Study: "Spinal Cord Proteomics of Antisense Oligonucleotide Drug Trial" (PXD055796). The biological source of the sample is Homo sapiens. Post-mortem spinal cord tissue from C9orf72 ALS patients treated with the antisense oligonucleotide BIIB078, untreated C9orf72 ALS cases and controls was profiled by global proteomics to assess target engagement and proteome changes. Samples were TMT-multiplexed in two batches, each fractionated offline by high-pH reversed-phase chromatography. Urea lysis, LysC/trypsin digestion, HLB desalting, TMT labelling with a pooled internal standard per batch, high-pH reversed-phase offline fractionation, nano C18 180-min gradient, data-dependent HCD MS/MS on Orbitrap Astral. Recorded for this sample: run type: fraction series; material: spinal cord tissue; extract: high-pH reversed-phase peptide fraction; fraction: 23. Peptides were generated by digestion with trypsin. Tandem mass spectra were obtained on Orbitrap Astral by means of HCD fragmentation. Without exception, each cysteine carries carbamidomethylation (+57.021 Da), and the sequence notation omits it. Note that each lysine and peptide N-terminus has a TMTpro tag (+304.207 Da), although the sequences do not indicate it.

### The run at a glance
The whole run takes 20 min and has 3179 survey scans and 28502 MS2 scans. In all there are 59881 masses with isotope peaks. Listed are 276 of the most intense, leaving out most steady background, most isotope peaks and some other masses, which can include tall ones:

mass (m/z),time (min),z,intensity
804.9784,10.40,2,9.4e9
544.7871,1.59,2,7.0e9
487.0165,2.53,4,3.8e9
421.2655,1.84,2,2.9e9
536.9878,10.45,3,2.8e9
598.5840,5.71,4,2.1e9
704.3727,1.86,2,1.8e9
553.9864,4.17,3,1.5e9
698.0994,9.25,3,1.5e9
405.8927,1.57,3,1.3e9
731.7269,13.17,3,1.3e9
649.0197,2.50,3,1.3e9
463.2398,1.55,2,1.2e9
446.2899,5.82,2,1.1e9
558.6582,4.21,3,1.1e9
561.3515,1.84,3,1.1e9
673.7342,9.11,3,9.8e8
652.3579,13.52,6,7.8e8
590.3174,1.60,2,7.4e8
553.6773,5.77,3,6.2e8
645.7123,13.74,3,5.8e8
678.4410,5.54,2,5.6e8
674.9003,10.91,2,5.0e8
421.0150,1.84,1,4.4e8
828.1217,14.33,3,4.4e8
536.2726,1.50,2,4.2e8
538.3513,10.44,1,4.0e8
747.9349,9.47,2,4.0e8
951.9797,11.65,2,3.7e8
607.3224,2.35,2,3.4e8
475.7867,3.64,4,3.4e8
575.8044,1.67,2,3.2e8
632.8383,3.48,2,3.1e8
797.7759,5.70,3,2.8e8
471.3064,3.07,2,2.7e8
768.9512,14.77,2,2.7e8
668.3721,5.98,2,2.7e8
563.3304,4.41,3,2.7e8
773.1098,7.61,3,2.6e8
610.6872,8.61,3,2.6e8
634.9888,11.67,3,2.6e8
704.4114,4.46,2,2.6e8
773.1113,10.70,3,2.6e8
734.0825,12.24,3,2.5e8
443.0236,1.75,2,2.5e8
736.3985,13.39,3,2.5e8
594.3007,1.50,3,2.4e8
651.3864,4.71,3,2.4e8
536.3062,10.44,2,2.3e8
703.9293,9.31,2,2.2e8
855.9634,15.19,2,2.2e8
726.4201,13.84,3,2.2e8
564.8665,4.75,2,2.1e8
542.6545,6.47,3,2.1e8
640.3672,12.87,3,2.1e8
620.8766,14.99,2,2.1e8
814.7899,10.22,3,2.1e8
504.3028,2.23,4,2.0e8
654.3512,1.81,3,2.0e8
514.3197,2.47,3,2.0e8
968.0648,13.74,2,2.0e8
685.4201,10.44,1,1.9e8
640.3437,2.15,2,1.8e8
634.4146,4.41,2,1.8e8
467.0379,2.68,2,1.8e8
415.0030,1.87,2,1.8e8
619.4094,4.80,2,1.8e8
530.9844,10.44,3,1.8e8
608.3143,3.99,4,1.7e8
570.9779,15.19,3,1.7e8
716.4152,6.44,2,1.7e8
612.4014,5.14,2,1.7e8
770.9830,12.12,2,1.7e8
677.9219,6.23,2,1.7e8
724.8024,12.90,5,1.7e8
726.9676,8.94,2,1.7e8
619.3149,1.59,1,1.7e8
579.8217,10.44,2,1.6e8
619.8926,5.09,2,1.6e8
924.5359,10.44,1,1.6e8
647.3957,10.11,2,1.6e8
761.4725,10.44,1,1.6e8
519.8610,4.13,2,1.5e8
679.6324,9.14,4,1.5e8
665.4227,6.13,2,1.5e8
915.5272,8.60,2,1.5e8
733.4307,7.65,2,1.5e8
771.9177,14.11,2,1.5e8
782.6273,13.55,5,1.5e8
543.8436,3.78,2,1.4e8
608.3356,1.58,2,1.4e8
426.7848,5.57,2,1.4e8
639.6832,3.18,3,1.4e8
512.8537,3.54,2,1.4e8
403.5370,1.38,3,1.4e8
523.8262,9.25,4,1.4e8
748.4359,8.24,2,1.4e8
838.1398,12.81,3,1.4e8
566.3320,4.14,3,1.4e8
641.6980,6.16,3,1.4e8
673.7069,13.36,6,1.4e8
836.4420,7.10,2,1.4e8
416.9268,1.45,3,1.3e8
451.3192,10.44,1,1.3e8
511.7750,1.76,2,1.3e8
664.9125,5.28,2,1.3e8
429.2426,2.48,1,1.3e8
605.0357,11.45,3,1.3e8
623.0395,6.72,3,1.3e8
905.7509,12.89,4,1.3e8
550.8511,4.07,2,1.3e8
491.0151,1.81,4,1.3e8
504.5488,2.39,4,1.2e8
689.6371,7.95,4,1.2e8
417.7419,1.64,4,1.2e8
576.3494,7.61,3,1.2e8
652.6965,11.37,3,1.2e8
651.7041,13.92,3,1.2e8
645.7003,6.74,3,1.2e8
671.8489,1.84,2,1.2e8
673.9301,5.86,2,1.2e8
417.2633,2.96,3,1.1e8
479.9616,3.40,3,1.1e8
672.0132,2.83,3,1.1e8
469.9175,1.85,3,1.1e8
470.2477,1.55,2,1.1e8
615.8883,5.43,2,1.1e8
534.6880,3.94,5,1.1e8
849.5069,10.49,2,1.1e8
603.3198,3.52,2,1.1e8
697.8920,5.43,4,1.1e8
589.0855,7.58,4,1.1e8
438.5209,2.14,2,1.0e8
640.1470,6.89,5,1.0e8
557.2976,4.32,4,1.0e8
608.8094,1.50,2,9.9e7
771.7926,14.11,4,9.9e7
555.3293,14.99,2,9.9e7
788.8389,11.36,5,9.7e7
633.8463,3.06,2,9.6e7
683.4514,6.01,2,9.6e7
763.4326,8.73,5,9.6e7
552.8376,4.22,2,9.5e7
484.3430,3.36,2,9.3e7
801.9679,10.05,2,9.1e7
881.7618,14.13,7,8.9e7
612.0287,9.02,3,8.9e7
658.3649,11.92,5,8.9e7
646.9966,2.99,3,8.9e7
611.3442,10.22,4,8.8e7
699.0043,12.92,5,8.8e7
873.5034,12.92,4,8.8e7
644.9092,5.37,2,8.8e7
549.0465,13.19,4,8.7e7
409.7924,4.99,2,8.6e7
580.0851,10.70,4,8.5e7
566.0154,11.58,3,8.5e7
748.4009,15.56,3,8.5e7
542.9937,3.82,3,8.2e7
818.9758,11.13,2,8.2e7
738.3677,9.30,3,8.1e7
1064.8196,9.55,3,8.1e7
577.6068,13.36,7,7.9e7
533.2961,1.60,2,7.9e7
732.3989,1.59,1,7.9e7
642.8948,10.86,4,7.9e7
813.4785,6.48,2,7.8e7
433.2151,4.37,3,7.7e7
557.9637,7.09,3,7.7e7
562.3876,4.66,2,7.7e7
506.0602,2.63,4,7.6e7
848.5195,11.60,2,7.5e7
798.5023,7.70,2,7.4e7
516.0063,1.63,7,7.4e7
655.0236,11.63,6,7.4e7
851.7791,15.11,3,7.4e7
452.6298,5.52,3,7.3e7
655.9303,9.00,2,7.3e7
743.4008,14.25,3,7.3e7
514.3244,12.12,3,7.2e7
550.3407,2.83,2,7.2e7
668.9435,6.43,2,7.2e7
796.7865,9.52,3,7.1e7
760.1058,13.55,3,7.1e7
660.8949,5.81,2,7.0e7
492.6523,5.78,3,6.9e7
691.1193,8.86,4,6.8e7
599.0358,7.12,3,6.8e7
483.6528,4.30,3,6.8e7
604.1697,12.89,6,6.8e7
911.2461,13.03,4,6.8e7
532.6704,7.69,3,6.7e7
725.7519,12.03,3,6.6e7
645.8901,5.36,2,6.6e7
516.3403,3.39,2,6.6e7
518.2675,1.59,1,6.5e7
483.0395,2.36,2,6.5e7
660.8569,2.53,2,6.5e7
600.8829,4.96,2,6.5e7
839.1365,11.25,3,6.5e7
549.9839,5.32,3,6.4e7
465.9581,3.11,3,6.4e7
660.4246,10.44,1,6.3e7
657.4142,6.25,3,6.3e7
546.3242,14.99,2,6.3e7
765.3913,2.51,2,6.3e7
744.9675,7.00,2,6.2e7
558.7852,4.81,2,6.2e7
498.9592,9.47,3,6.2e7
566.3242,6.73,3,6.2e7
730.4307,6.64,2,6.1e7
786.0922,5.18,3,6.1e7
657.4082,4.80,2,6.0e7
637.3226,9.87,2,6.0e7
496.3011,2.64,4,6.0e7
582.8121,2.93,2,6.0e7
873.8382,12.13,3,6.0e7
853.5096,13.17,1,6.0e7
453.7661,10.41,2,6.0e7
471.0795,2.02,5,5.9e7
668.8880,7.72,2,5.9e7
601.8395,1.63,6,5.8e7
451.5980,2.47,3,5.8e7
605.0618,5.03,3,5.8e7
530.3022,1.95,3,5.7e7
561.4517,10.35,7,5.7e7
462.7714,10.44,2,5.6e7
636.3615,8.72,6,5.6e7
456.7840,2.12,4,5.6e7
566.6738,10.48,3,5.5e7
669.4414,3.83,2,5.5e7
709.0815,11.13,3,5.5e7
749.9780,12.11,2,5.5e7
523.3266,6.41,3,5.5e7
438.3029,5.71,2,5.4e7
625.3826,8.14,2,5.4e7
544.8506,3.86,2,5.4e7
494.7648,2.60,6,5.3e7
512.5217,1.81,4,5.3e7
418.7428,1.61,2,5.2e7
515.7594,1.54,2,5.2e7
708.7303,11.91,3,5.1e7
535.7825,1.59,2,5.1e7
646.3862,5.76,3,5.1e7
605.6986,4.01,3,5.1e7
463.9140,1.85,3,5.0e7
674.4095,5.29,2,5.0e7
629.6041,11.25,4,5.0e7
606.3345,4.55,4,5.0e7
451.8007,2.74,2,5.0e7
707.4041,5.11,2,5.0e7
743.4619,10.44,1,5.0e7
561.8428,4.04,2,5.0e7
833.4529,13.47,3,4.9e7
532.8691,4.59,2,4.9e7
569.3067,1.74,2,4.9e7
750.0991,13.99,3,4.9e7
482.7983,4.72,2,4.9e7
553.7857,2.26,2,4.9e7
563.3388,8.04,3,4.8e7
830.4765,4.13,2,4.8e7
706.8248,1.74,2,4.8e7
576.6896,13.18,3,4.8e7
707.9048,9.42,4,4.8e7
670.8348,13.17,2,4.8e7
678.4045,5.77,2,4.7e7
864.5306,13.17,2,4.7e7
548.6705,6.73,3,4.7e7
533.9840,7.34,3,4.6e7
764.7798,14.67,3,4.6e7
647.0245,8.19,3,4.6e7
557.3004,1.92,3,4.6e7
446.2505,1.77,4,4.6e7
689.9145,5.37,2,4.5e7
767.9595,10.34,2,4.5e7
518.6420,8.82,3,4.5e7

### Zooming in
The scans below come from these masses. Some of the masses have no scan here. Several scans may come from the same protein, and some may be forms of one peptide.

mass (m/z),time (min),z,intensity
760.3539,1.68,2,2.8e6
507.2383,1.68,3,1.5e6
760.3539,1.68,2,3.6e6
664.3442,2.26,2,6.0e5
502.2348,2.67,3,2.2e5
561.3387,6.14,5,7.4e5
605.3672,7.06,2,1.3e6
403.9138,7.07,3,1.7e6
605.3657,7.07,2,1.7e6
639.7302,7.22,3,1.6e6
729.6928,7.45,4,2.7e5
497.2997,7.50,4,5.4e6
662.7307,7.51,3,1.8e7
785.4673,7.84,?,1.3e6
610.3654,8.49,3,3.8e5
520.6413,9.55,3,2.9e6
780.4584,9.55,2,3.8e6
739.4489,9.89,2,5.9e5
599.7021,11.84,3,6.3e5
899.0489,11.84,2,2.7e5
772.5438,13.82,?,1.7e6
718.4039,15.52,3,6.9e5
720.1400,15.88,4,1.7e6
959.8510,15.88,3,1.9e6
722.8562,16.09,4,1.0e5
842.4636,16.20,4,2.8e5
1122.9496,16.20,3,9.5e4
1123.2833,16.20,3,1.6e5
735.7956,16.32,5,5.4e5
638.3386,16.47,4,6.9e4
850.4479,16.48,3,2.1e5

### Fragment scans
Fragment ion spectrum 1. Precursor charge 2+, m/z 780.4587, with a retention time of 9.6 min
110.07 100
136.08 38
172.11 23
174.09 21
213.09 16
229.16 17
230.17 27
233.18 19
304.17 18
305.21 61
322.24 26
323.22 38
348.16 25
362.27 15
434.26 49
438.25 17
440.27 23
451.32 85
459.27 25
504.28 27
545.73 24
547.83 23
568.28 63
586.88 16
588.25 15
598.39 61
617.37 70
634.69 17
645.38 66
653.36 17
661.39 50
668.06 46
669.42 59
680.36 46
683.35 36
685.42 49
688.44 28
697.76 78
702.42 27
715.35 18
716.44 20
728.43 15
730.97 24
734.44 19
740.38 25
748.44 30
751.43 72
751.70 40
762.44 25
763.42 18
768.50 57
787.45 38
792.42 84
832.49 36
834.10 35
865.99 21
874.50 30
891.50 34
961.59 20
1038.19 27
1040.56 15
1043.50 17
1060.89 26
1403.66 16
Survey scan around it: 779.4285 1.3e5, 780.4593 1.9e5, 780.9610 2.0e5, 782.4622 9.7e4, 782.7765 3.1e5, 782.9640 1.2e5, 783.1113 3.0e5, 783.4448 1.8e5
Fragment annotation: y1+ = 451.32, y2+ = 598.39, y3+ = 669.42, y4+ = 768.50, b1+ = 434.26, b3+ = 661.39, b4+ = 792.42, b5+ = 891.50, whole tag = 305.21
Top candidate: ENIMVAFK
Certainty: confident, 99%
Protein: Aquaporin-4 (AQP4, P55087)

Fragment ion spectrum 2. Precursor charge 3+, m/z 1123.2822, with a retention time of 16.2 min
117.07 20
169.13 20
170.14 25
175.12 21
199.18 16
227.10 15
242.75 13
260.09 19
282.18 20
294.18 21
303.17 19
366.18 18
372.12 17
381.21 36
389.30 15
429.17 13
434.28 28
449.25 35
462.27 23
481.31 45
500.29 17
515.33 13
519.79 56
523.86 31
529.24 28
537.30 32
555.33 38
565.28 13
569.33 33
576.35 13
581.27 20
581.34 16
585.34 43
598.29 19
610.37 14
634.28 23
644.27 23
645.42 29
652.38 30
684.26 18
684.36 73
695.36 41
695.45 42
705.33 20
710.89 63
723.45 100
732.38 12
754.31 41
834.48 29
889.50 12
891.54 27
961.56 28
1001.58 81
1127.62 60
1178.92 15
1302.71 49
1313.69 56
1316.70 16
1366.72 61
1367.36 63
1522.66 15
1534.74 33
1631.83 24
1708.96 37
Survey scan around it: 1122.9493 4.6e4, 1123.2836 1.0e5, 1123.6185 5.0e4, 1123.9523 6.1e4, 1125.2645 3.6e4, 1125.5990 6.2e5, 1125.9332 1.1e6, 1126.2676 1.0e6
Fragment annotation: y1+ = 175.12, y3+ = 303.17, y5+ = 515.33, y11+ = 1127.62, y12+ = 1313.69, b3+ = 610.37, b4+ = 723.45, b6+ = 891.54, b7++ = 519.79, b8++ = 569.33, b10+ = 1366.72, b11++ = 732.38, b10-CH4SO+ = 1302.71, internal-PAL = 282.18, internal-PAM(+15.99)VN = 529.24, internal-PALLW = 581.34
Top candidate: HPALPAM(+15.99)VNDPPVPALLWAQEVGQVLAGR at M+1
Certainty: fairly confident, 90%
Protein: Isoform 3 of Seipin (BSCL2, Q96G97-4)

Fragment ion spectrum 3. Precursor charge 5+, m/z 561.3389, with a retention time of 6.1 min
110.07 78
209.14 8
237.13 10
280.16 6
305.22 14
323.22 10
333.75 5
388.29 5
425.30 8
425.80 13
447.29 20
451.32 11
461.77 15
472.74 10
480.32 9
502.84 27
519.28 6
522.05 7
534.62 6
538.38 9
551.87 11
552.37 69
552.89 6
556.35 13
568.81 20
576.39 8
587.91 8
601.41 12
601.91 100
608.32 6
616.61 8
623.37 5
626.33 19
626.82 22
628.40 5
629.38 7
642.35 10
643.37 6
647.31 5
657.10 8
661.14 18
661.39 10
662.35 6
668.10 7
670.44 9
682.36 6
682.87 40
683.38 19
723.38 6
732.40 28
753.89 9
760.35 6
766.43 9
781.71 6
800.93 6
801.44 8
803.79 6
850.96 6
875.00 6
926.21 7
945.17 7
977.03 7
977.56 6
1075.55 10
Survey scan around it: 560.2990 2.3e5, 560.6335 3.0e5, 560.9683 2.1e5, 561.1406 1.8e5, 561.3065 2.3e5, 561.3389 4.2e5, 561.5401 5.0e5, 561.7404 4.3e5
Fragment annotation: y1+ = 451.32, y4+ = 766.43, y5++ = 461.77, y6++ = 519.28, y7++ = 568.81, y8++ = 626.33, y9++ = 682.87, y10++ = 732.40, y11++ = 800.93, y15++ = 977.03, b2++ = 425.80, b4++ = 502.84, b5++ = 552.37, b6++ = 601.91, b7++ = 670.44, b7+++ = 447.29, b8+++ = 480.32, b10+++ = 556.35, internal-VH-CO = 209.14, internal-VH = 237.13, H immonium = 110.07, whole tag = 305.22, y11++ iso1 = 801.44
Top candidate: LKPGVVHVIDVDRGEEK
Certainty: confident, 99%
Protein: Aquaporin-4 (AQP4, P55087)

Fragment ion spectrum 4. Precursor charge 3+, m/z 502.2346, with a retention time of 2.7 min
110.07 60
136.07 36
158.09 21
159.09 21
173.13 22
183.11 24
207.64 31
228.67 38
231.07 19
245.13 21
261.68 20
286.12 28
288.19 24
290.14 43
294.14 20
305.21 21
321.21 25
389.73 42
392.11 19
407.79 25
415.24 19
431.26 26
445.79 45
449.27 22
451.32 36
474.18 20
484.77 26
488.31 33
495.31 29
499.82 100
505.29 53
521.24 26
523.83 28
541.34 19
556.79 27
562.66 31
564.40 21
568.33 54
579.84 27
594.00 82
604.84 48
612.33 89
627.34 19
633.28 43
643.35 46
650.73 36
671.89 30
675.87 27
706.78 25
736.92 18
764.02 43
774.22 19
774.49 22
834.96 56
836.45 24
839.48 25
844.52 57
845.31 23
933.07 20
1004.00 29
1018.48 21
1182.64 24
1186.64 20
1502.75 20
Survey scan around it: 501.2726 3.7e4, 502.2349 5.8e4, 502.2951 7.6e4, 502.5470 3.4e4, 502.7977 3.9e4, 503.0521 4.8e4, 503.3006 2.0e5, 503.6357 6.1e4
Fragment annotation: y2+ = 290.14, y5+ = 633.28, b2+ = 449.27, b3+ = 612.33, y1-NH3+ = 158.09, b2-H2O+ = 431.26, Y immonium = 136.07, whole tag = 305.21
Top candidate: GSYMEVEDN(+0.98)R
Certainty: doubtful, 35%
Protein: Aquaporin-4 (AQP4, P55087), if the peptide is right

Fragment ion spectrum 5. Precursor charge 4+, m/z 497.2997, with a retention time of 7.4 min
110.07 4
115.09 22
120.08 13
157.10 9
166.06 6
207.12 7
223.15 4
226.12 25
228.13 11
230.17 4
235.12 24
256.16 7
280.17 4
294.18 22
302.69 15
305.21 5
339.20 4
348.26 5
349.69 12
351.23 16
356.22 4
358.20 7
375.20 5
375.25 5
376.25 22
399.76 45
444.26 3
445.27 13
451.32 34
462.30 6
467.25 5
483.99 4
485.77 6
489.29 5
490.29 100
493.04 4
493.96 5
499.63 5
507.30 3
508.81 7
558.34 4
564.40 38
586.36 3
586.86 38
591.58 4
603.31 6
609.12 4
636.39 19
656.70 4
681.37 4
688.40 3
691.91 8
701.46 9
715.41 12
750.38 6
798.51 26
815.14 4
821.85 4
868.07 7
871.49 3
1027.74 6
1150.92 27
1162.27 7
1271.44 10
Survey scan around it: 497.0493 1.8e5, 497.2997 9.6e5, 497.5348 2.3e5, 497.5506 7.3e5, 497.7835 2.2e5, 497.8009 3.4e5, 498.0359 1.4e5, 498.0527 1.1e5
Fragment annotation: y1+ = 451.32, y2+ = 564.40, y3+ = 701.46, y3++ = 351.23, y4+ = 798.51, y4++ = 399.76, y6++ = 508.81, y7++ = 558.34, y8++ = 586.86, y9++ = 636.39, y11+++ = 499.63, b1+ = 376.25, b2+ = 490.29, b4+ = 715.41, b6+ = 871.49, y10-NH3++ = 691.91, a1+ = 348.26, a2+ = 462.30, precursor-NH3++++ = 493.04, internal-VG = 157.10, internal-PH-CO = 207.12, internal-PQ = 226.12, internal-QV = 228.13, internal-PH = 235.12, internal-VGV = 256.16, internal-GVAF = 375.20, H immonium = 110.07, F immonium = 120.08, whole tag = 305.21
Top candidate: ANPQVGVAFPHIK
Certainty: confident, 99%
Protein: X-ray repair cross-complementing protein 5 (XRCC5, P13010)

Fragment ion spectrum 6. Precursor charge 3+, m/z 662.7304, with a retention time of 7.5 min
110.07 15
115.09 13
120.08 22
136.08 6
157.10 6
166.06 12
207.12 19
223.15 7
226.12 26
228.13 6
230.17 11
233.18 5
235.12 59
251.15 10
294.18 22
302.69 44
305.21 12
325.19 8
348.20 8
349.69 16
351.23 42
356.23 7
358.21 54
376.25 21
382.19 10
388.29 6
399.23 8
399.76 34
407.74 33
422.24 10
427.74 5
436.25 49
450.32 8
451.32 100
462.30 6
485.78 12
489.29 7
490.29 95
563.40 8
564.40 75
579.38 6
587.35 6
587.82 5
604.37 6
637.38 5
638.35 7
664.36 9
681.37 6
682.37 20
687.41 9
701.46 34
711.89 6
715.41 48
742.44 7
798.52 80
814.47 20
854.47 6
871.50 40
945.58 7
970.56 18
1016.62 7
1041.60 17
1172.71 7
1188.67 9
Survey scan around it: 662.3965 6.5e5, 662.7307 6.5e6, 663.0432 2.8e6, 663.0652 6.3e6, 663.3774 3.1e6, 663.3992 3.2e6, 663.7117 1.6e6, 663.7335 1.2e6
The same neutral mass as scan 5, in a different charge state and at about the same time. Recurring here: that scan's b4+, b6+, y1+, y2+, y3+, y3++, y4+ and y4++.
Fragment annotation: y1+ = 451.32, y2+ = 564.40, y3+ = 701.46, y3++ = 351.23, y4+ = 798.52, y4++ = 399.76, y5+ = 945.58, y6+ = 1016.62, y8+ = 1172.71, b1+ = 376.25, b2+ = 490.29, b3+ = 587.35, b4+ = 715.41, b5+ = 814.47, b6+ = 871.50, b7+ = 970.56, b8+ = 1041.60, b9+ = 1188.67, b11++ = 711.89, b6-NH3+ = 854.47, a2+ = 462.30, a4+ = 687.41, internal-VG = 157.10, internal-PH-CO = 207.12, internal-HI-CO = 223.15, internal-PQ = 226.12, internal-QV = 228.13, internal-PH = 235.12, internal-HI = 251.15, internal-PQV = 325.19, internal-PHI = 348.20, internal-FPH = 382.19, H immonium = 110.07, F immonium = 120.08, whole tag = 305.21
Top candidate: ANPQVGVAFPHIK
Certainty: confident, 99%
Protein: X-ray repair cross-complementing protein 5 (XRCC5, P13010)

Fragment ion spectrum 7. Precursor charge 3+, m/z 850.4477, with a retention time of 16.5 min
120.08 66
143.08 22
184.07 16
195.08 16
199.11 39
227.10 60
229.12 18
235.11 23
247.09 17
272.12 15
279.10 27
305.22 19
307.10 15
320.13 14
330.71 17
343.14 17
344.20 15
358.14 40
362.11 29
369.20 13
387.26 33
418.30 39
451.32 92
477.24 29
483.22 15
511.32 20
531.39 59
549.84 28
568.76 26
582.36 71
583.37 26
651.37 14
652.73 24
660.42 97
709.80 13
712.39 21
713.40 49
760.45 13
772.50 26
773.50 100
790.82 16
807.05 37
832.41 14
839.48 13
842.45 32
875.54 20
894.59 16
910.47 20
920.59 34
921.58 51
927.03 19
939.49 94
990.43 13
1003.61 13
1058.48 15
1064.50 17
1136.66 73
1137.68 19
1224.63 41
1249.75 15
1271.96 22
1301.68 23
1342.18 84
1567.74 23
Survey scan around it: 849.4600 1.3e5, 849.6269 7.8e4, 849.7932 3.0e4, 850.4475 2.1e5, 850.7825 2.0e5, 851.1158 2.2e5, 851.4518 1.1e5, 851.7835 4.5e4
Fragment annotation: y1+ = 451.32, y2+ = 582.36, y3+ = 713.40, y4+ = 842.45, y5+ = 939.49, b1+ = 418.30, b2+ = 531.39, b3+ = 660.42, b4+ = 773.50, b5+ = 920.59, b7+ = 1136.66, b8+ = 1249.75, b6-H2O+ = 1003.61, internal-PE-CO = 199.11, internal-PE = 227.10, internal-DL = 229.12, internal-PEM = 358.14, internal-SCN = 362.11, internal-LFTD = 477.24, F immonium = 120.08, whole tag = 305.22
Top candidate: LLELFTDLSCNPEMMK
Certainty: confident, 99%
Protein: BRO1 domain-containing protein BROX (BROX, Q5VW32)

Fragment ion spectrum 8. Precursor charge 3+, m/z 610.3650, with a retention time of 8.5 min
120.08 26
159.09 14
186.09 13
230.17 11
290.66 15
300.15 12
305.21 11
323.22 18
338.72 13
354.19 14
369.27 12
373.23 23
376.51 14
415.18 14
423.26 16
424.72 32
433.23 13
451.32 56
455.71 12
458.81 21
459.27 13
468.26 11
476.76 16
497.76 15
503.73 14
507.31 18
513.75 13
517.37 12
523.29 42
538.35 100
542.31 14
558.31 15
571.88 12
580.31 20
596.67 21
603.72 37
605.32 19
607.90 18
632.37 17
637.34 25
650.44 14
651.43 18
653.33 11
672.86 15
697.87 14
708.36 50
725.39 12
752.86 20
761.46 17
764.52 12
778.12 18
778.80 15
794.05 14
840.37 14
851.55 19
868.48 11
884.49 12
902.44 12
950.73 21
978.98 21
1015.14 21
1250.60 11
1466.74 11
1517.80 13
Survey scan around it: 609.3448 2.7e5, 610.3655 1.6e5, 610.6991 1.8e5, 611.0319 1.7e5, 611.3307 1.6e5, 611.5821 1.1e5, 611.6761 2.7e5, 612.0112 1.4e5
Fragment annotation: y1+ = 451.32, y2+ = 538.35, y3+ = 651.43, y4+ = 764.52, y5+ = 851.55, b2+ = 523.29, b3+ = 580.31, b5++ = 433.23, b5-NH3++ = 424.72, whole tag = 305.21
Top candidate: SMGQ(+0.98)RLSLISK
Certainty: fairly confident, 90%
Protein: Trifunctional enzyme subunit beta, mitochondrial (HADHB, P55084)

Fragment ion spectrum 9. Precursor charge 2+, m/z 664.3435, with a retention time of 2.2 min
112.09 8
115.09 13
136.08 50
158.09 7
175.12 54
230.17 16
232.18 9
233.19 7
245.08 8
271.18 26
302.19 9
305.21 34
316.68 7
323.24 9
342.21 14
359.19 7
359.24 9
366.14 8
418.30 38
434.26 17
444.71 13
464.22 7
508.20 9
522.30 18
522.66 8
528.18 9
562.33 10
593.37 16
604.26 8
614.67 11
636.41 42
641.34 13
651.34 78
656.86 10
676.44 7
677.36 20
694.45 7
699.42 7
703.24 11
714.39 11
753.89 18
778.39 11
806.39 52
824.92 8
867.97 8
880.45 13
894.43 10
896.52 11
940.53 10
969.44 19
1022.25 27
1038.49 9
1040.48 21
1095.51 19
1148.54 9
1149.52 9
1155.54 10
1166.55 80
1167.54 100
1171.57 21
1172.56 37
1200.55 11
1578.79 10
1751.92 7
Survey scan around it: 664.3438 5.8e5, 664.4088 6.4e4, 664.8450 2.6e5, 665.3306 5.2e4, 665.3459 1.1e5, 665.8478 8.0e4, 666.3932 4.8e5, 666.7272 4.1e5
Fragment annotation: y1+ = 175.12, y3+ = 359.24, y4+ = 522.30, y5+ = 651.34, y7+ = 894.43, b1+ = 434.26, b4+ = 806.39, b5+ = 969.44, b6+ = 1040.48, y1-NH3+ = 158.09, y2-NH3+ = 271.18, y3-NH3+ = 342.21, a4+ = 778.39, R-NH3 immonium = 112.09, Y immonium = 136.08, whole tag = 305.21
Top candidate: EQDEYALR
Certainty: confident, 99%
Protein: Trifunctional enzyme subunit beta, mitochondrial (HADHB, P55084)

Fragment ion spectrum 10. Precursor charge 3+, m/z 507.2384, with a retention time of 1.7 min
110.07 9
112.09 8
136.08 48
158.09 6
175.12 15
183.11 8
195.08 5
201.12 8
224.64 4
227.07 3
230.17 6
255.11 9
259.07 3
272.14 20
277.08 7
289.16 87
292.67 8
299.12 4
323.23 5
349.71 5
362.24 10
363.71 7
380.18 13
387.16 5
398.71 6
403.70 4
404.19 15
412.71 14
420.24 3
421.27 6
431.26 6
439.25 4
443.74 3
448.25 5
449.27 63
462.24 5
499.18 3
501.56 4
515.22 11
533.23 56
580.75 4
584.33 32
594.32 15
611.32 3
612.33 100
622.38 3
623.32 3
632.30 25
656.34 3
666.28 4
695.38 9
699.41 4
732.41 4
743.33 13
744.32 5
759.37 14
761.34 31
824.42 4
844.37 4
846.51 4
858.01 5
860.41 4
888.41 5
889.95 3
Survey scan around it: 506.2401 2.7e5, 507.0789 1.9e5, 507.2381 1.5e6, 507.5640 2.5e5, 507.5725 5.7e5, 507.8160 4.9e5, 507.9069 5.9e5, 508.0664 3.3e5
Fragment annotation: y1+ = 175.12, y2+ = 289.16, y3+ = 404.19, y4+ = 533.23, y5+ = 632.30, y6+ = 761.34, b1+ = 362.24, b2+ = 449.27, b3+ = 612.33, b4+ = 759.37, b5+ = 888.41, y1-NH3+ = 158.09, y2-NH3+ = 272.14, y3-NH3+ = 387.16, y4-H2O+ = 515.22, y6-H2O+ = 743.33, y6-NH3+ = 744.32, y7-CH4SO+ = 844.37, b3-H2O+ = 594.32, a2+ = 421.27, a3+ = 584.33, a5+ = 860.41, precursor-NH3+++ = 501.56, internal-M(+15.99)E-H2O = 259.07, internal-M(+15.99)E = 277.08, R-NH3 immonium = 112.09, Y immonium = 136.08
Top candidate: GSYM(+15.99)EVEDNR
Certainty: confident, 99%
Protein: Aquaporin-4 (AQP4, P55087)

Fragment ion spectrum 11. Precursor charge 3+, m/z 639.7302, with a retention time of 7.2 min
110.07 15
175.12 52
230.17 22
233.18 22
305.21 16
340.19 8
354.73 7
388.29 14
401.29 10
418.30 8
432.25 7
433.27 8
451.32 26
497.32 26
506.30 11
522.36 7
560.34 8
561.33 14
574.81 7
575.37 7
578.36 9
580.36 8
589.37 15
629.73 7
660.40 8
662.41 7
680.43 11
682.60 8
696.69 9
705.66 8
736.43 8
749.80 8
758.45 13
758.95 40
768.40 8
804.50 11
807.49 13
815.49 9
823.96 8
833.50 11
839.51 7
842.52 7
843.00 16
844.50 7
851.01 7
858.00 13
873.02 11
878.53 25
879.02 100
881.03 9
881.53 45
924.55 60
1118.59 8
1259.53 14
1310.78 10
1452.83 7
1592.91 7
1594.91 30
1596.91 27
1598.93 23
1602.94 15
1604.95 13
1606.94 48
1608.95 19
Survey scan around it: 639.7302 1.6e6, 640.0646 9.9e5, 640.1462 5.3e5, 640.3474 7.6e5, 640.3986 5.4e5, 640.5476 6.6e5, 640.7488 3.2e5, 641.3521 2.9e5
Fragment annotation: y1+ = 175.12, y3+ = 401.29, y8+ = 924.55, b2+ = 433.27, b3+ = 561.33, b4++ = 497.32, b6++ = 589.37, b9++ = 758.95, b10++ = 815.49, b6-H2O++ = 580.36, internal-PLE = 340.19, whole tag = 305.21
Top candidate: GAQKPSPLELIR
Certainty: confident, 99%
Protein: Putative monooxygenase p33MONOX (KIAA1191, Q96A73)

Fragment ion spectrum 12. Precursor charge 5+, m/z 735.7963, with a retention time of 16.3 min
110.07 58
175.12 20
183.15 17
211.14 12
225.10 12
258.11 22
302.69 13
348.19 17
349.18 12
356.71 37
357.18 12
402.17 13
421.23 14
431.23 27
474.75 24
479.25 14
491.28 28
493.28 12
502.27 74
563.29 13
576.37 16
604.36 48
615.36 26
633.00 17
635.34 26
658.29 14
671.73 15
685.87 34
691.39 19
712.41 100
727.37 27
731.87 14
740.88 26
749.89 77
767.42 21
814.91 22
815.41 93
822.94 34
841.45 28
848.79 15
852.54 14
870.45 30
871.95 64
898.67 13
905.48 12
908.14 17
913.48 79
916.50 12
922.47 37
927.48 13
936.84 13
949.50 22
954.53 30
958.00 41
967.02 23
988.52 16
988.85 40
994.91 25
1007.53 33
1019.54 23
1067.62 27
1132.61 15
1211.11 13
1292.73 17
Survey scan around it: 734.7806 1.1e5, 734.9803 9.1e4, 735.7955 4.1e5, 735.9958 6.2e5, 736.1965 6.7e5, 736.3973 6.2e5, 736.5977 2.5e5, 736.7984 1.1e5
Fragment annotation: y1+ = 175.12, y4+ = 431.23, y5+ = 502.27, y6+ = 615.36, y7+ = 712.41, y7++ = 356.71, y8+ = 841.45, y8++ = 421.23, y9+ = 954.53, y10+ = 1067.62, y14++ = 767.42, y17++ = 916.50, y18++ = 967.02, b2+ = 491.28, b3+ = 604.36, b4+ = 691.39, b7+ = 1019.54, b8+ = 1132.61, b9++ = 635.34, b10++ = 685.87, b11++ = 749.89, b12++ = 815.41, b13++ = 871.95, b14++ = 922.47, b15++ = 958.00, b16++ = 1007.53, b24+++ = 988.52, y7-NH3++ = 348.19, y15-NH3++ = 822.94, b11-H2O++ = 740.88, b14-H2O++ = 913.48, a3+ = 576.37, internal-PL-CO = 183.15, internal-PL = 211.14, internal-SH = 225.10, internal-QE = 258.11, internal-VQE = 357.18, internal-HLIE = 493.28, H immonium = 110.07, b24+++ iso1 = 988.85
Top candidate: EGISQEALHTQMLTAVQEISHLIEPLANAAR
Certainty: confident, 99%
Protein: Talin-1 (TLN1, Q9Y490)

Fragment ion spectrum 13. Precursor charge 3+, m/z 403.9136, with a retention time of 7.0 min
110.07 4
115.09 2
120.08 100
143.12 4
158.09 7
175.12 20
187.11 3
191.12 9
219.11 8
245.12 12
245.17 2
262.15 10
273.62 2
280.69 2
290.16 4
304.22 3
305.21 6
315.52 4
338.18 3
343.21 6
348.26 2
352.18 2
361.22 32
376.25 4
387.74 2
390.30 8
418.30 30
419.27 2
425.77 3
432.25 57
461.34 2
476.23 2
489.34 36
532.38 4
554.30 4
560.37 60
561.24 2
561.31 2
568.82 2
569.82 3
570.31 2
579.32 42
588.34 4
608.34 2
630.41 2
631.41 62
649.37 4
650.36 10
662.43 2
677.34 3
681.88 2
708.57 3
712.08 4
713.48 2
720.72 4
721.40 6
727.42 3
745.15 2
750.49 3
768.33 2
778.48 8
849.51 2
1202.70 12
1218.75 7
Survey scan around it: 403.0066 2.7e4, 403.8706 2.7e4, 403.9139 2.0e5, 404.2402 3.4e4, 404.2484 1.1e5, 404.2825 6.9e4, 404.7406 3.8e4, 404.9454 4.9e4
Fragment annotation: y1+ = 175.12, y2+ = 262.15, y3+ = 361.22, y4+ = 432.25, y5+ = 579.32, y5++ = 290.16, y6+ = 650.36, y7+ = 721.40, b1+ = 418.30, b2+ = 489.34, b3+ = 560.37, b4+ = 631.41, b5+ = 778.48, b6+ = 849.51, y1-NH3+ = 158.09, y2-NH3+ = 245.12, y3-H2O+ = 343.21, y5-H2O+ = 561.31, a1+ = 390.30, a2+ = 461.34, a3+ = 532.38, a5+ = 750.49, internal-VS = 187.11, internal-AF-CO = 191.12, internal-AF = 219.11, F immonium = 120.08, whole tag = 305.21
Top candidate: LAAAFAVSR
Certainty: confident, 99%
Protein: Trifunctional enzyme subunit beta, mitochondrial (HADHB, P55084)

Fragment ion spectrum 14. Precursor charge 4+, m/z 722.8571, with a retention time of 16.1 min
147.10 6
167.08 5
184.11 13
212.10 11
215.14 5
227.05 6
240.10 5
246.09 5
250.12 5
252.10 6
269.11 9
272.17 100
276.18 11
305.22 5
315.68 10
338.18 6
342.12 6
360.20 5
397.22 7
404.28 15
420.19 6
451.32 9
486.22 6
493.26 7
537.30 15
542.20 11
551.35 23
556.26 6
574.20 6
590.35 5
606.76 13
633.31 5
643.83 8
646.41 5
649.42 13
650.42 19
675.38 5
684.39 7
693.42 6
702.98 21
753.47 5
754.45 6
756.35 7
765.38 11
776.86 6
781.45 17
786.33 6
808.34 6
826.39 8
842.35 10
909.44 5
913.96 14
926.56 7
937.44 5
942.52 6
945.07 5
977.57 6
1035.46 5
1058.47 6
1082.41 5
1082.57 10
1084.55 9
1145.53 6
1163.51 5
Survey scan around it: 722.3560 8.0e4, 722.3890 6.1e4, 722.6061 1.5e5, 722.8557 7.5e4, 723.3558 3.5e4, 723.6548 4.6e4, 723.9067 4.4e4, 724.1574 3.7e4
Fragment annotation: y2+ = 272.17, b1+ = 404.28, b2+ = 551.35, b3+ = 650.42, b4+ = 781.45, a4+ = 753.47
Top candidate: VFVMPNMDDVYITIMHSAMDPR at M+2
Certainty: tentative, 60%
Protein: Testis-expressed protein 2 (TEX2, Q8IWB9), if the peptide is right

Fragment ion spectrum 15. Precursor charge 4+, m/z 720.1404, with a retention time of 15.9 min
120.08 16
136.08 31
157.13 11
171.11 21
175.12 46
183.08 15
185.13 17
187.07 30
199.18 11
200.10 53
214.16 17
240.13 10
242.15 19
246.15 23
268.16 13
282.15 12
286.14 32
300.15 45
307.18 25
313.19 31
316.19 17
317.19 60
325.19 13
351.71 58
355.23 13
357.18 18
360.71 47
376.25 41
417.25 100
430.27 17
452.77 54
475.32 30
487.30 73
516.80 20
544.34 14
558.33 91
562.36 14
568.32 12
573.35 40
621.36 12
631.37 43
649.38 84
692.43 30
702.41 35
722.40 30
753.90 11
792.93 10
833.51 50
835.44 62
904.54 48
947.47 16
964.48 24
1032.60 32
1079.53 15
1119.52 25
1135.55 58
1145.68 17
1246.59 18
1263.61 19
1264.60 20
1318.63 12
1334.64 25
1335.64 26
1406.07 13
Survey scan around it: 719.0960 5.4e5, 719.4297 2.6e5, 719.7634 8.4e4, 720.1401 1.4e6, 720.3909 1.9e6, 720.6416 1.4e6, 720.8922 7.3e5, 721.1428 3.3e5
Fragment annotation: y1+ = 175.12, y2+ = 246.15, y3+ = 317.19, y4+ = 430.27, y5+ = 487.30, y6+ = 558.33, y8+ = 835.44, y9+ = 964.48, y11+ = 1135.55, y12+ = 1263.61, y13+ = 1334.64, b1+ = 376.25, b2+ = 475.32, b4+ = 649.38, b6+ = 833.51, b7+ = 904.54, b8+ = 1032.60, b9+ = 1145.68, y12-NH3+ = 1246.59, b3-H2O+ = 544.34, b4-H2O+ = 631.37, b5-H2O+ = 702.41, internal-AI-CO = 157.13, internal-LG = 171.11, internal-AI = 185.13, internal-GE = 187.07, internal-AQ = 200.10, internal-QL-CO = 214.16, internal-QL = 242.15, internal-LGE-H2O = 282.15, internal-GEV = 286.14, internal-LGE = 300.15, internal-IAQ = 313.19, internal-QLL = 355.23, internal-GEVA = 357.18, Y immonium = 136.08, y12+ iso1 = 1264.60, y13+ iso1 = 1335.64
Top candidate: AVSSAIAQLLGEVAQGNENYAGIAAR
Certainty: confident, 99%
Protein: Talin-1 (TLN1, Q9Y490)

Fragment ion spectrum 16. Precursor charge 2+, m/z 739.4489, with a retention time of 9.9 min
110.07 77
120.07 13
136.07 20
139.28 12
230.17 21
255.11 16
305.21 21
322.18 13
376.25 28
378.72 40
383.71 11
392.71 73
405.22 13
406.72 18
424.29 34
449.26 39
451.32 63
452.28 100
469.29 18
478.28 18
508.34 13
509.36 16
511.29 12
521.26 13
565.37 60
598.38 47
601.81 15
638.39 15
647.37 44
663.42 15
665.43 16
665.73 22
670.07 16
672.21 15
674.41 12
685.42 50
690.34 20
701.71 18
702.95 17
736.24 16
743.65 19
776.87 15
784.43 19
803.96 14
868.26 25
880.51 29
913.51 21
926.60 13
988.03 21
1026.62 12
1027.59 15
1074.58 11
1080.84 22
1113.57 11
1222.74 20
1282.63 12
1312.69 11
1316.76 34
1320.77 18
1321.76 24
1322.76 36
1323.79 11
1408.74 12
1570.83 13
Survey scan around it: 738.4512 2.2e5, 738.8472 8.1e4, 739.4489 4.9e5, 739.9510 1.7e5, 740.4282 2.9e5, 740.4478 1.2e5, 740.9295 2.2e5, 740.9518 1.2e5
Fragment annotation: y1+ = 451.32, y2+ = 598.38, y3+ = 685.42, y6+ = 1026.62, b1+ = 452.28, b2+ = 565.37, b5+ = 880.51, b6+ = 1027.59, a1+ = 424.29, whole tag = 305.21
Top candidate: FLDLSFK
Certainty: fairly confident, 90%
Protein: BTB/POZ domain-containing protein 19 (BTBD19, C9JJ37)

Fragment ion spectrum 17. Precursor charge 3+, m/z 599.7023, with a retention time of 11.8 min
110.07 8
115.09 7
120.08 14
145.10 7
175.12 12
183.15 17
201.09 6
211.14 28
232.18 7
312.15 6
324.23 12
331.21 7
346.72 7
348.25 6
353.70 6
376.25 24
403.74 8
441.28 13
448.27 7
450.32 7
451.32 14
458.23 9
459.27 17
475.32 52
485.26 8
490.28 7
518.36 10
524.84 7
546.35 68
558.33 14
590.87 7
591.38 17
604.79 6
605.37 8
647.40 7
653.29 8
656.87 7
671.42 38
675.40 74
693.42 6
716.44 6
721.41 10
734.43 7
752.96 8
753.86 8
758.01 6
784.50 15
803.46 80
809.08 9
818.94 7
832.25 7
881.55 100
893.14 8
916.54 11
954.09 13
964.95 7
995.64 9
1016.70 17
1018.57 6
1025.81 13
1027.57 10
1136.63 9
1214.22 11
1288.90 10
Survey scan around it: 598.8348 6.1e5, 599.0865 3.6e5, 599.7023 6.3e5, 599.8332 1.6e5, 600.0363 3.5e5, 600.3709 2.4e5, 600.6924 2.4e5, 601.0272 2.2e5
Fragment annotation: y1+ = 175.12, y3+ = 331.21, y4+ = 459.27, y5+ = 558.33, y6+ = 671.42, y7+ = 784.50, y8+ = 881.55, y8++ = 441.28, b1+ = 376.25, b2+ = 475.32, b3+ = 546.35, b4+ = 675.40, b5+ = 803.46, b6+ = 916.54, a1+ = 348.25, a3+ = 518.36, a4+ = 647.40, internal-IP-CO = 183.15, internal-AE = 201.09, internal-IP = 211.14, internal-IPL = 324.23
Top candidate: AVAEQIPLLVQGVR
Certainty: confident, 99%
Protein: Talin-1 (TLN1, Q9Y490)

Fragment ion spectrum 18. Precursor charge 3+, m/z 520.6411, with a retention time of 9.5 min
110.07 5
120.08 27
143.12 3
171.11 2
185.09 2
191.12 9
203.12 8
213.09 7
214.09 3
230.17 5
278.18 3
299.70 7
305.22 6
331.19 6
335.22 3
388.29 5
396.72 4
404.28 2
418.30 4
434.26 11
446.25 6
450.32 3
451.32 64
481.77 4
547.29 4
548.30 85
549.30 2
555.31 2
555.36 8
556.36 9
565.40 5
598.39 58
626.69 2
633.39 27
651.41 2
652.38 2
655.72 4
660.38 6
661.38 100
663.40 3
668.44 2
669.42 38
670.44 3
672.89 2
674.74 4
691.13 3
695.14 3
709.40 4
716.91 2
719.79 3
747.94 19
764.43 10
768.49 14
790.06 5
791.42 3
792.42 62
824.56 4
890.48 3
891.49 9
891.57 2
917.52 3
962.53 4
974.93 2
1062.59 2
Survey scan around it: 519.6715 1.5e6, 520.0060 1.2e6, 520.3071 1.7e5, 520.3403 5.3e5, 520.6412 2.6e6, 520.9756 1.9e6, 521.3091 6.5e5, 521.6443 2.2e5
Same neutral mass as scan 1, at another charge and at about the same time. Shared peaks include that scan's b1+, b3+, b4+, b5+, y1+, y2+, y3+ and y4+.
Fragment annotation: y1+ = 451.32, y2+ = 598.39, y2++ = 299.70, y3+ = 669.42, y3++ = 335.22, y4+ = 768.49, b1+ = 434.26, b2+ = 548.30, b3+ = 661.38, b4+ = 792.42, b5+ = 891.49, b6+ = 962.53, y3-H2O+ = 651.41, a3+ = 633.39, a4+ = 764.43, internal-VA-CO = 143.12, internal-VA = 171.11, F immonium = 120.08, whole tag = 305.22
Top candidate: ENIMVAFK
Certainty: confident, 99%
Protein: Aquaporin-4 (AQP4, P55087)

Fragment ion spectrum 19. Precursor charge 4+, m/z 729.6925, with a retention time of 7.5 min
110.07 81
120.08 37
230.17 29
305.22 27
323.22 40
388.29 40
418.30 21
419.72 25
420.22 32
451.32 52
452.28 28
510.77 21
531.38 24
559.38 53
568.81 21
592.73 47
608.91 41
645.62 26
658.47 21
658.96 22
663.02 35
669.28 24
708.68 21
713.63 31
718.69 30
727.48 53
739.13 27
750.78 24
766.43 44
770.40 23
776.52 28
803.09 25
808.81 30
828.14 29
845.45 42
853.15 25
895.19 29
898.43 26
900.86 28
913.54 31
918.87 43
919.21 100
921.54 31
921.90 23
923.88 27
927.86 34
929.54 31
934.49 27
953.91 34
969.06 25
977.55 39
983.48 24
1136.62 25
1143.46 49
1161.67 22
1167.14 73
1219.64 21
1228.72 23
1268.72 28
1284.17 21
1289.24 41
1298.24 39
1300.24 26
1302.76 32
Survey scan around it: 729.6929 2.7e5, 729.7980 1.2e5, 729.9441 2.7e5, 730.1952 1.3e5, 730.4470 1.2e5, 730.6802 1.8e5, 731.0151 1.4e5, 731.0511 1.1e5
Against scan 3, this peptide measures about 113.08 Da heavier. The peaks in common include scan 3's y1+, y4+ and y7++. Shifted by that mass, divided by the ion's charge: scan 3's b4++ to 559.38 (b5++ here), b5++ to 608.91 (b6++ here).
Fragment annotation: y1+ = 451.32, y4+ = 766.43, y7+ = 1136.62, y7++ = 568.81, b1+ = 418.30, b2+ = 531.38, b5++ = 559.38, b6++ = 608.91, b9++ = 776.52, y6-NH3++ = 510.77, H immonium = 110.07, whole tag = 305.22
Top candidate: ILKPGVVHVIDVDRGEEK
Certainty: fairly confident, 90%
Protein: Aquaporin-4 (AQP4, P55087)

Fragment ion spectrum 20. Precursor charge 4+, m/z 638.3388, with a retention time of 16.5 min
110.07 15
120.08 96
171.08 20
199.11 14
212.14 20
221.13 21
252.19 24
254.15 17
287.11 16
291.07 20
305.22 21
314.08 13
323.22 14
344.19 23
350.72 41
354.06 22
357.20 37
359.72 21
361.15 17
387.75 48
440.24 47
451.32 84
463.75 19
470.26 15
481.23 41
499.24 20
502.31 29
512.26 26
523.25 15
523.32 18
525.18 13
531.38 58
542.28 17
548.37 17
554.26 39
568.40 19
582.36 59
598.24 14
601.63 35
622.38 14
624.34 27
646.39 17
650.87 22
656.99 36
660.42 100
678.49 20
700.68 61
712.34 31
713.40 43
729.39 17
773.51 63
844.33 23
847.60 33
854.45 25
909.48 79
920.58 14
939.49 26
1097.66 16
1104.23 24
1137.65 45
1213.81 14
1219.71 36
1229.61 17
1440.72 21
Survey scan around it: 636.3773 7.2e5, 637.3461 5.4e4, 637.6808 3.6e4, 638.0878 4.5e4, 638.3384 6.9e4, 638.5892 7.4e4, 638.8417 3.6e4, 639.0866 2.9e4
Fragment annotation: y1+ = 451.32, y2+ = 582.36, y3+ = 713.40, y3++ = 357.20, y5+ = 939.49, y5++ = 470.26, b2+ = 531.38, b3+ = 660.42, b4+ = 773.51, b5+ = 920.58, internal-LSC = 361.15, F immonium = 120.08, whole tag = 305.22
Top candidate: LLELFTDLSCNPEMMK at M+1
Certainty: confident, 99%
Protein: BRO1 domain-containing protein BROX (BROX, Q5VW32)

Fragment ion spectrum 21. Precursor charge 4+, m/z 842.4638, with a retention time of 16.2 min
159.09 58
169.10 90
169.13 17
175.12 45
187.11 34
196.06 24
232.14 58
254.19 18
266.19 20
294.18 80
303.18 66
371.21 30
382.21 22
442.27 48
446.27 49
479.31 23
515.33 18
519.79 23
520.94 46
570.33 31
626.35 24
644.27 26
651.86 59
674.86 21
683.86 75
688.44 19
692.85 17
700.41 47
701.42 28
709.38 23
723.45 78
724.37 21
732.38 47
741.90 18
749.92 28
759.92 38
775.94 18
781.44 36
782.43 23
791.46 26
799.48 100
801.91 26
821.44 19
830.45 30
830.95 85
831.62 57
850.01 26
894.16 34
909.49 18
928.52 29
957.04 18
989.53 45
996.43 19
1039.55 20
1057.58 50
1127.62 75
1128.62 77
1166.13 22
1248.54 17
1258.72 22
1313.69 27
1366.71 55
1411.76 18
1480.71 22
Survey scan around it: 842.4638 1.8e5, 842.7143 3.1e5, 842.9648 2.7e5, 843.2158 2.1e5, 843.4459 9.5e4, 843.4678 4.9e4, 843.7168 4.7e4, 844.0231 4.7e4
Fragment annotation: y1+ = 175.12, y2+ = 232.14, y3+ = 303.18, y5+ = 515.33, y7+ = 700.41, y8+ = 799.48, y9+ = 928.52, y11+ = 1127.62, y12+ = 1313.69, b1+ = 442.27, b4+ = 723.45, b6++ = 446.27, b7++ = 519.79, b9++ = 626.35, b10+ = 1366.71, b10++ = 683.86, b11++ = 732.38, b13++ = 830.45, y10-NH3+ = 1039.55, b10-H2O++ = 674.86, b13-H2O++ = 821.44, internal-PA = 169.10, internal-PPV = 294.18, internal-LWA = 371.21, internal-PAM(+15.99)VND = 644.27, W immonium = 159.09, y11+ iso1 = 1128.62
Top candidate: HPALPAM(+15.99)VNDPPVPALLWAQEVGQVLAGR
Certainty: confident, 99%
Protein: Isoform 3 of Seipin (BSCL2, Q96G97-4)

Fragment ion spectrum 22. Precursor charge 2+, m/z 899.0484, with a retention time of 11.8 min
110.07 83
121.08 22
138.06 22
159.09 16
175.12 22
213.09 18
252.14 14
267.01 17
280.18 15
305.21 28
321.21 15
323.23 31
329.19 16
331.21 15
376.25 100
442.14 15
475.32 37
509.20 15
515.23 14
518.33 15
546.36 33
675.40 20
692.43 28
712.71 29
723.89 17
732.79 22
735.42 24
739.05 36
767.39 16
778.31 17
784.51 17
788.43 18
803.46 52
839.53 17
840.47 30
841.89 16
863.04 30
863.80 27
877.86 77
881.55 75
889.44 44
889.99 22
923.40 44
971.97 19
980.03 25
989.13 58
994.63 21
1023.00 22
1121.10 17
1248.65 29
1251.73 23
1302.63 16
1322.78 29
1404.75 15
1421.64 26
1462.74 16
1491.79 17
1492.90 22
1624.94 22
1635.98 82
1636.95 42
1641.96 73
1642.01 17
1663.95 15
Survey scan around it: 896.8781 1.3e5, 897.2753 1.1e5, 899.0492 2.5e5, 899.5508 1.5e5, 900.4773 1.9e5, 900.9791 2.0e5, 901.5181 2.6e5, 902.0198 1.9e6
Same neutral mass as scan 17, at another charge and at about the same time. Recurring here: scan 17's b2+, b3+, b4+, b5+, y1+, y3+, y7+ and y8+.
Fragment annotation: y1+ = 175.12, y3+ = 331.21, y7+ = 784.51, y8+ = 881.55, y9+ = 994.63, y11+ = 1251.73, y12+ = 1322.78, b1+ = 376.25, b2+ = 475.32, b3+ = 546.36, b4+ = 675.40, b5+ = 803.46, whole tag = 305.21
Top candidate: AVAEQIPLLVQGVR
Certainty: confident, 99%
Protein: Talin-1 (TLN1, Q9Y490)

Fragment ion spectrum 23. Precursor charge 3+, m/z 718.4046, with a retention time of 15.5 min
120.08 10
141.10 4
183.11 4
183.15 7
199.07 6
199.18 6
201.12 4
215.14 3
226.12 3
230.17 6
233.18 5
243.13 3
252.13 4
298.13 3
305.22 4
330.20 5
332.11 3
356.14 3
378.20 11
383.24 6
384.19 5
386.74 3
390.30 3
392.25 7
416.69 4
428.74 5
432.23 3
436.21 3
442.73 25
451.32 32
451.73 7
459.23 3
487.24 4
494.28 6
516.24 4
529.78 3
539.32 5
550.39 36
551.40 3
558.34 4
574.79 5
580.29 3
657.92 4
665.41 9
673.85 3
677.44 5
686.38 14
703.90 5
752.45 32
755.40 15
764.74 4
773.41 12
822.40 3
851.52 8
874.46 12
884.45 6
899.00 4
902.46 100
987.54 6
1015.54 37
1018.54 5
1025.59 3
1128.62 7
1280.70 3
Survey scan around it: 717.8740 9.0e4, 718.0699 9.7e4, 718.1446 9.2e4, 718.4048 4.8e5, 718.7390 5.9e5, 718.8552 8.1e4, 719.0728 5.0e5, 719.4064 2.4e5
Fragment annotation: y1+ = 451.32, y2+ = 550.39, y3+ = 665.41, y4+ = 752.45, y5+ = 851.52, y7+ = 1025.59, b1+ = 392.25, b2+ = 539.32, b3+ = 686.38, b4+ = 773.41, b5+ = 902.46, b6+ = 1015.54, b7+ = 1128.62, b4-H2O+ = 755.40, b5-H2O+ = 884.45, a5+ = 874.46, a6+ = 987.54, internal-IS-H2O = 183.11, internal-IS = 201.12, internal-EI-CO = 215.14, internal-EI = 243.13, F immonium = 120.08, whole tag = 305.22
Top candidate: SFFSEIISSVSDVK
Certainty: confident, 99%
Protein: Serine/threonine-protein phosphatase 2A 55 kDa regulatory subunit B gamma isoform (PPP2R2C, Q9Y2T4)

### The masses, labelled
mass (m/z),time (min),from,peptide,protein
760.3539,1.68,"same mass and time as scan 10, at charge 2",GSYM(+15.99)EVEDNR,AQP4
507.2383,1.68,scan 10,GSYM(+15.99)EVEDNR,AQP4
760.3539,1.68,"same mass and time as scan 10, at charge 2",GSYM(+15.99)EVEDNR,AQP4
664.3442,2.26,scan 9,EQDEYALR,HADHB
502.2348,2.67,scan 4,GSYMEVEDN(+0.98)R (only a guess),"AQP4, if the peptide is right"
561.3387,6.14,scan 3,LKPGVVHVIDVDRGEEK,AQP4
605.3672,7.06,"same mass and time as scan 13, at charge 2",LAAAFAVSR,HADHB
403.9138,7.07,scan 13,LAAAFAVSR,HADHB
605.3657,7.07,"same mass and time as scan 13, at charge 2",LAAAFAVSR,HADHB
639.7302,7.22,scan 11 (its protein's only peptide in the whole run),GAQKPSPLELIR,KIAA1191 (rests on one peptide)
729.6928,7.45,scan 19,ILKPGVVHVIDVDRGEEK,AQP4
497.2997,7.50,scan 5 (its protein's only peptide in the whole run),ANPQVGVAFPHIK,XRCC5 (rests on one peptide)
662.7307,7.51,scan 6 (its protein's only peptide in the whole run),ANPQVGVAFPHIK,XRCC5 (rests on one peptide)
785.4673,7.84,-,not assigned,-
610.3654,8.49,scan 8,SMGQ(+0.98)RLSLISK,HADHB
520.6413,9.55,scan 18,ENIMVAFK,AQP4
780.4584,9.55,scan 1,ENIMVAFK,AQP4
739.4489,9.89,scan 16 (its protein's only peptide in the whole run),FLDLSFK,BTBD19 (rests on one peptide)
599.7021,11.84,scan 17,AVAEQIPLLVQGVR,TLN1
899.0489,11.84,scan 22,AVAEQIPLLVQGVR,TLN1
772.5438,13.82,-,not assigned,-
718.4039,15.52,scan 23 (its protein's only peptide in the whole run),SFFSEIISSVSDVK,PPP2R2C (rests on one peptide)
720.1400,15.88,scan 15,AVSSAIAQLLGEVAQGNENYAGIAAR,TLN1
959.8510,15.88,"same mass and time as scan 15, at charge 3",AVSSAIAQLLGEVAQGNENYAGIAAR,TLN1
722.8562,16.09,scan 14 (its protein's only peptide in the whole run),VFVMPNMDDVYITIMHSAMDPR at M+2 (uncertain),"TEX2, if the peptide is right (rests on one peptide)"
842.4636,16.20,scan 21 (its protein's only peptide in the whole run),HPALPAM(+15.99)VNDPPVPALLWAQEVGQVLAGR,BSCL2 (rests on one peptide)
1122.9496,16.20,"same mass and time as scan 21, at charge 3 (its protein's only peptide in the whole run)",HPALPAM(+15.99)VNDPPVPALLWAQEVGQVLAGR,BSCL2 (rests on one peptide)
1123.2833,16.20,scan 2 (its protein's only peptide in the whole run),HPALPAM(+15.99)VNDPPVPALLWAQEVGQVLAGR at M+1,BSCL2 (rests on one peptide)
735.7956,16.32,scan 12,EGISQEALHTQMLTAVQEISHLIEPLANAAR,TLN1
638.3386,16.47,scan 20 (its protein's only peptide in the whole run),LLELFTDLSCNPEMMK at M+1,BROX (rests on one peptide)
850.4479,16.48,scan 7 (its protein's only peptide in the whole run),LLELFTDLSCNPEMMK,BROX (rests on one peptide)

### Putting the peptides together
- Scans 1, 3, 10, 18 and 19: 4 peptides of Aquaporin-4 (AQP4, P55087). These scans cover residues 20-27, 275-284 and 293-310 of its 323 residues. Scan 4 may belong here too.
- Scans 8, 9 and 13: 3 peptides of Trifunctional enzyme subunit beta, mitochondrial (HADHB, P55084). These scans cover residues 191-201, 230-238 and 240-247 of its 474 residues.
- Scans 12, 15, 17 and 22: 3 peptides of Talin-1 (TLN1, Q9Y490). These scans cover residues 958-971, 1097-1122 and 1691-1721 of its 2541 residues.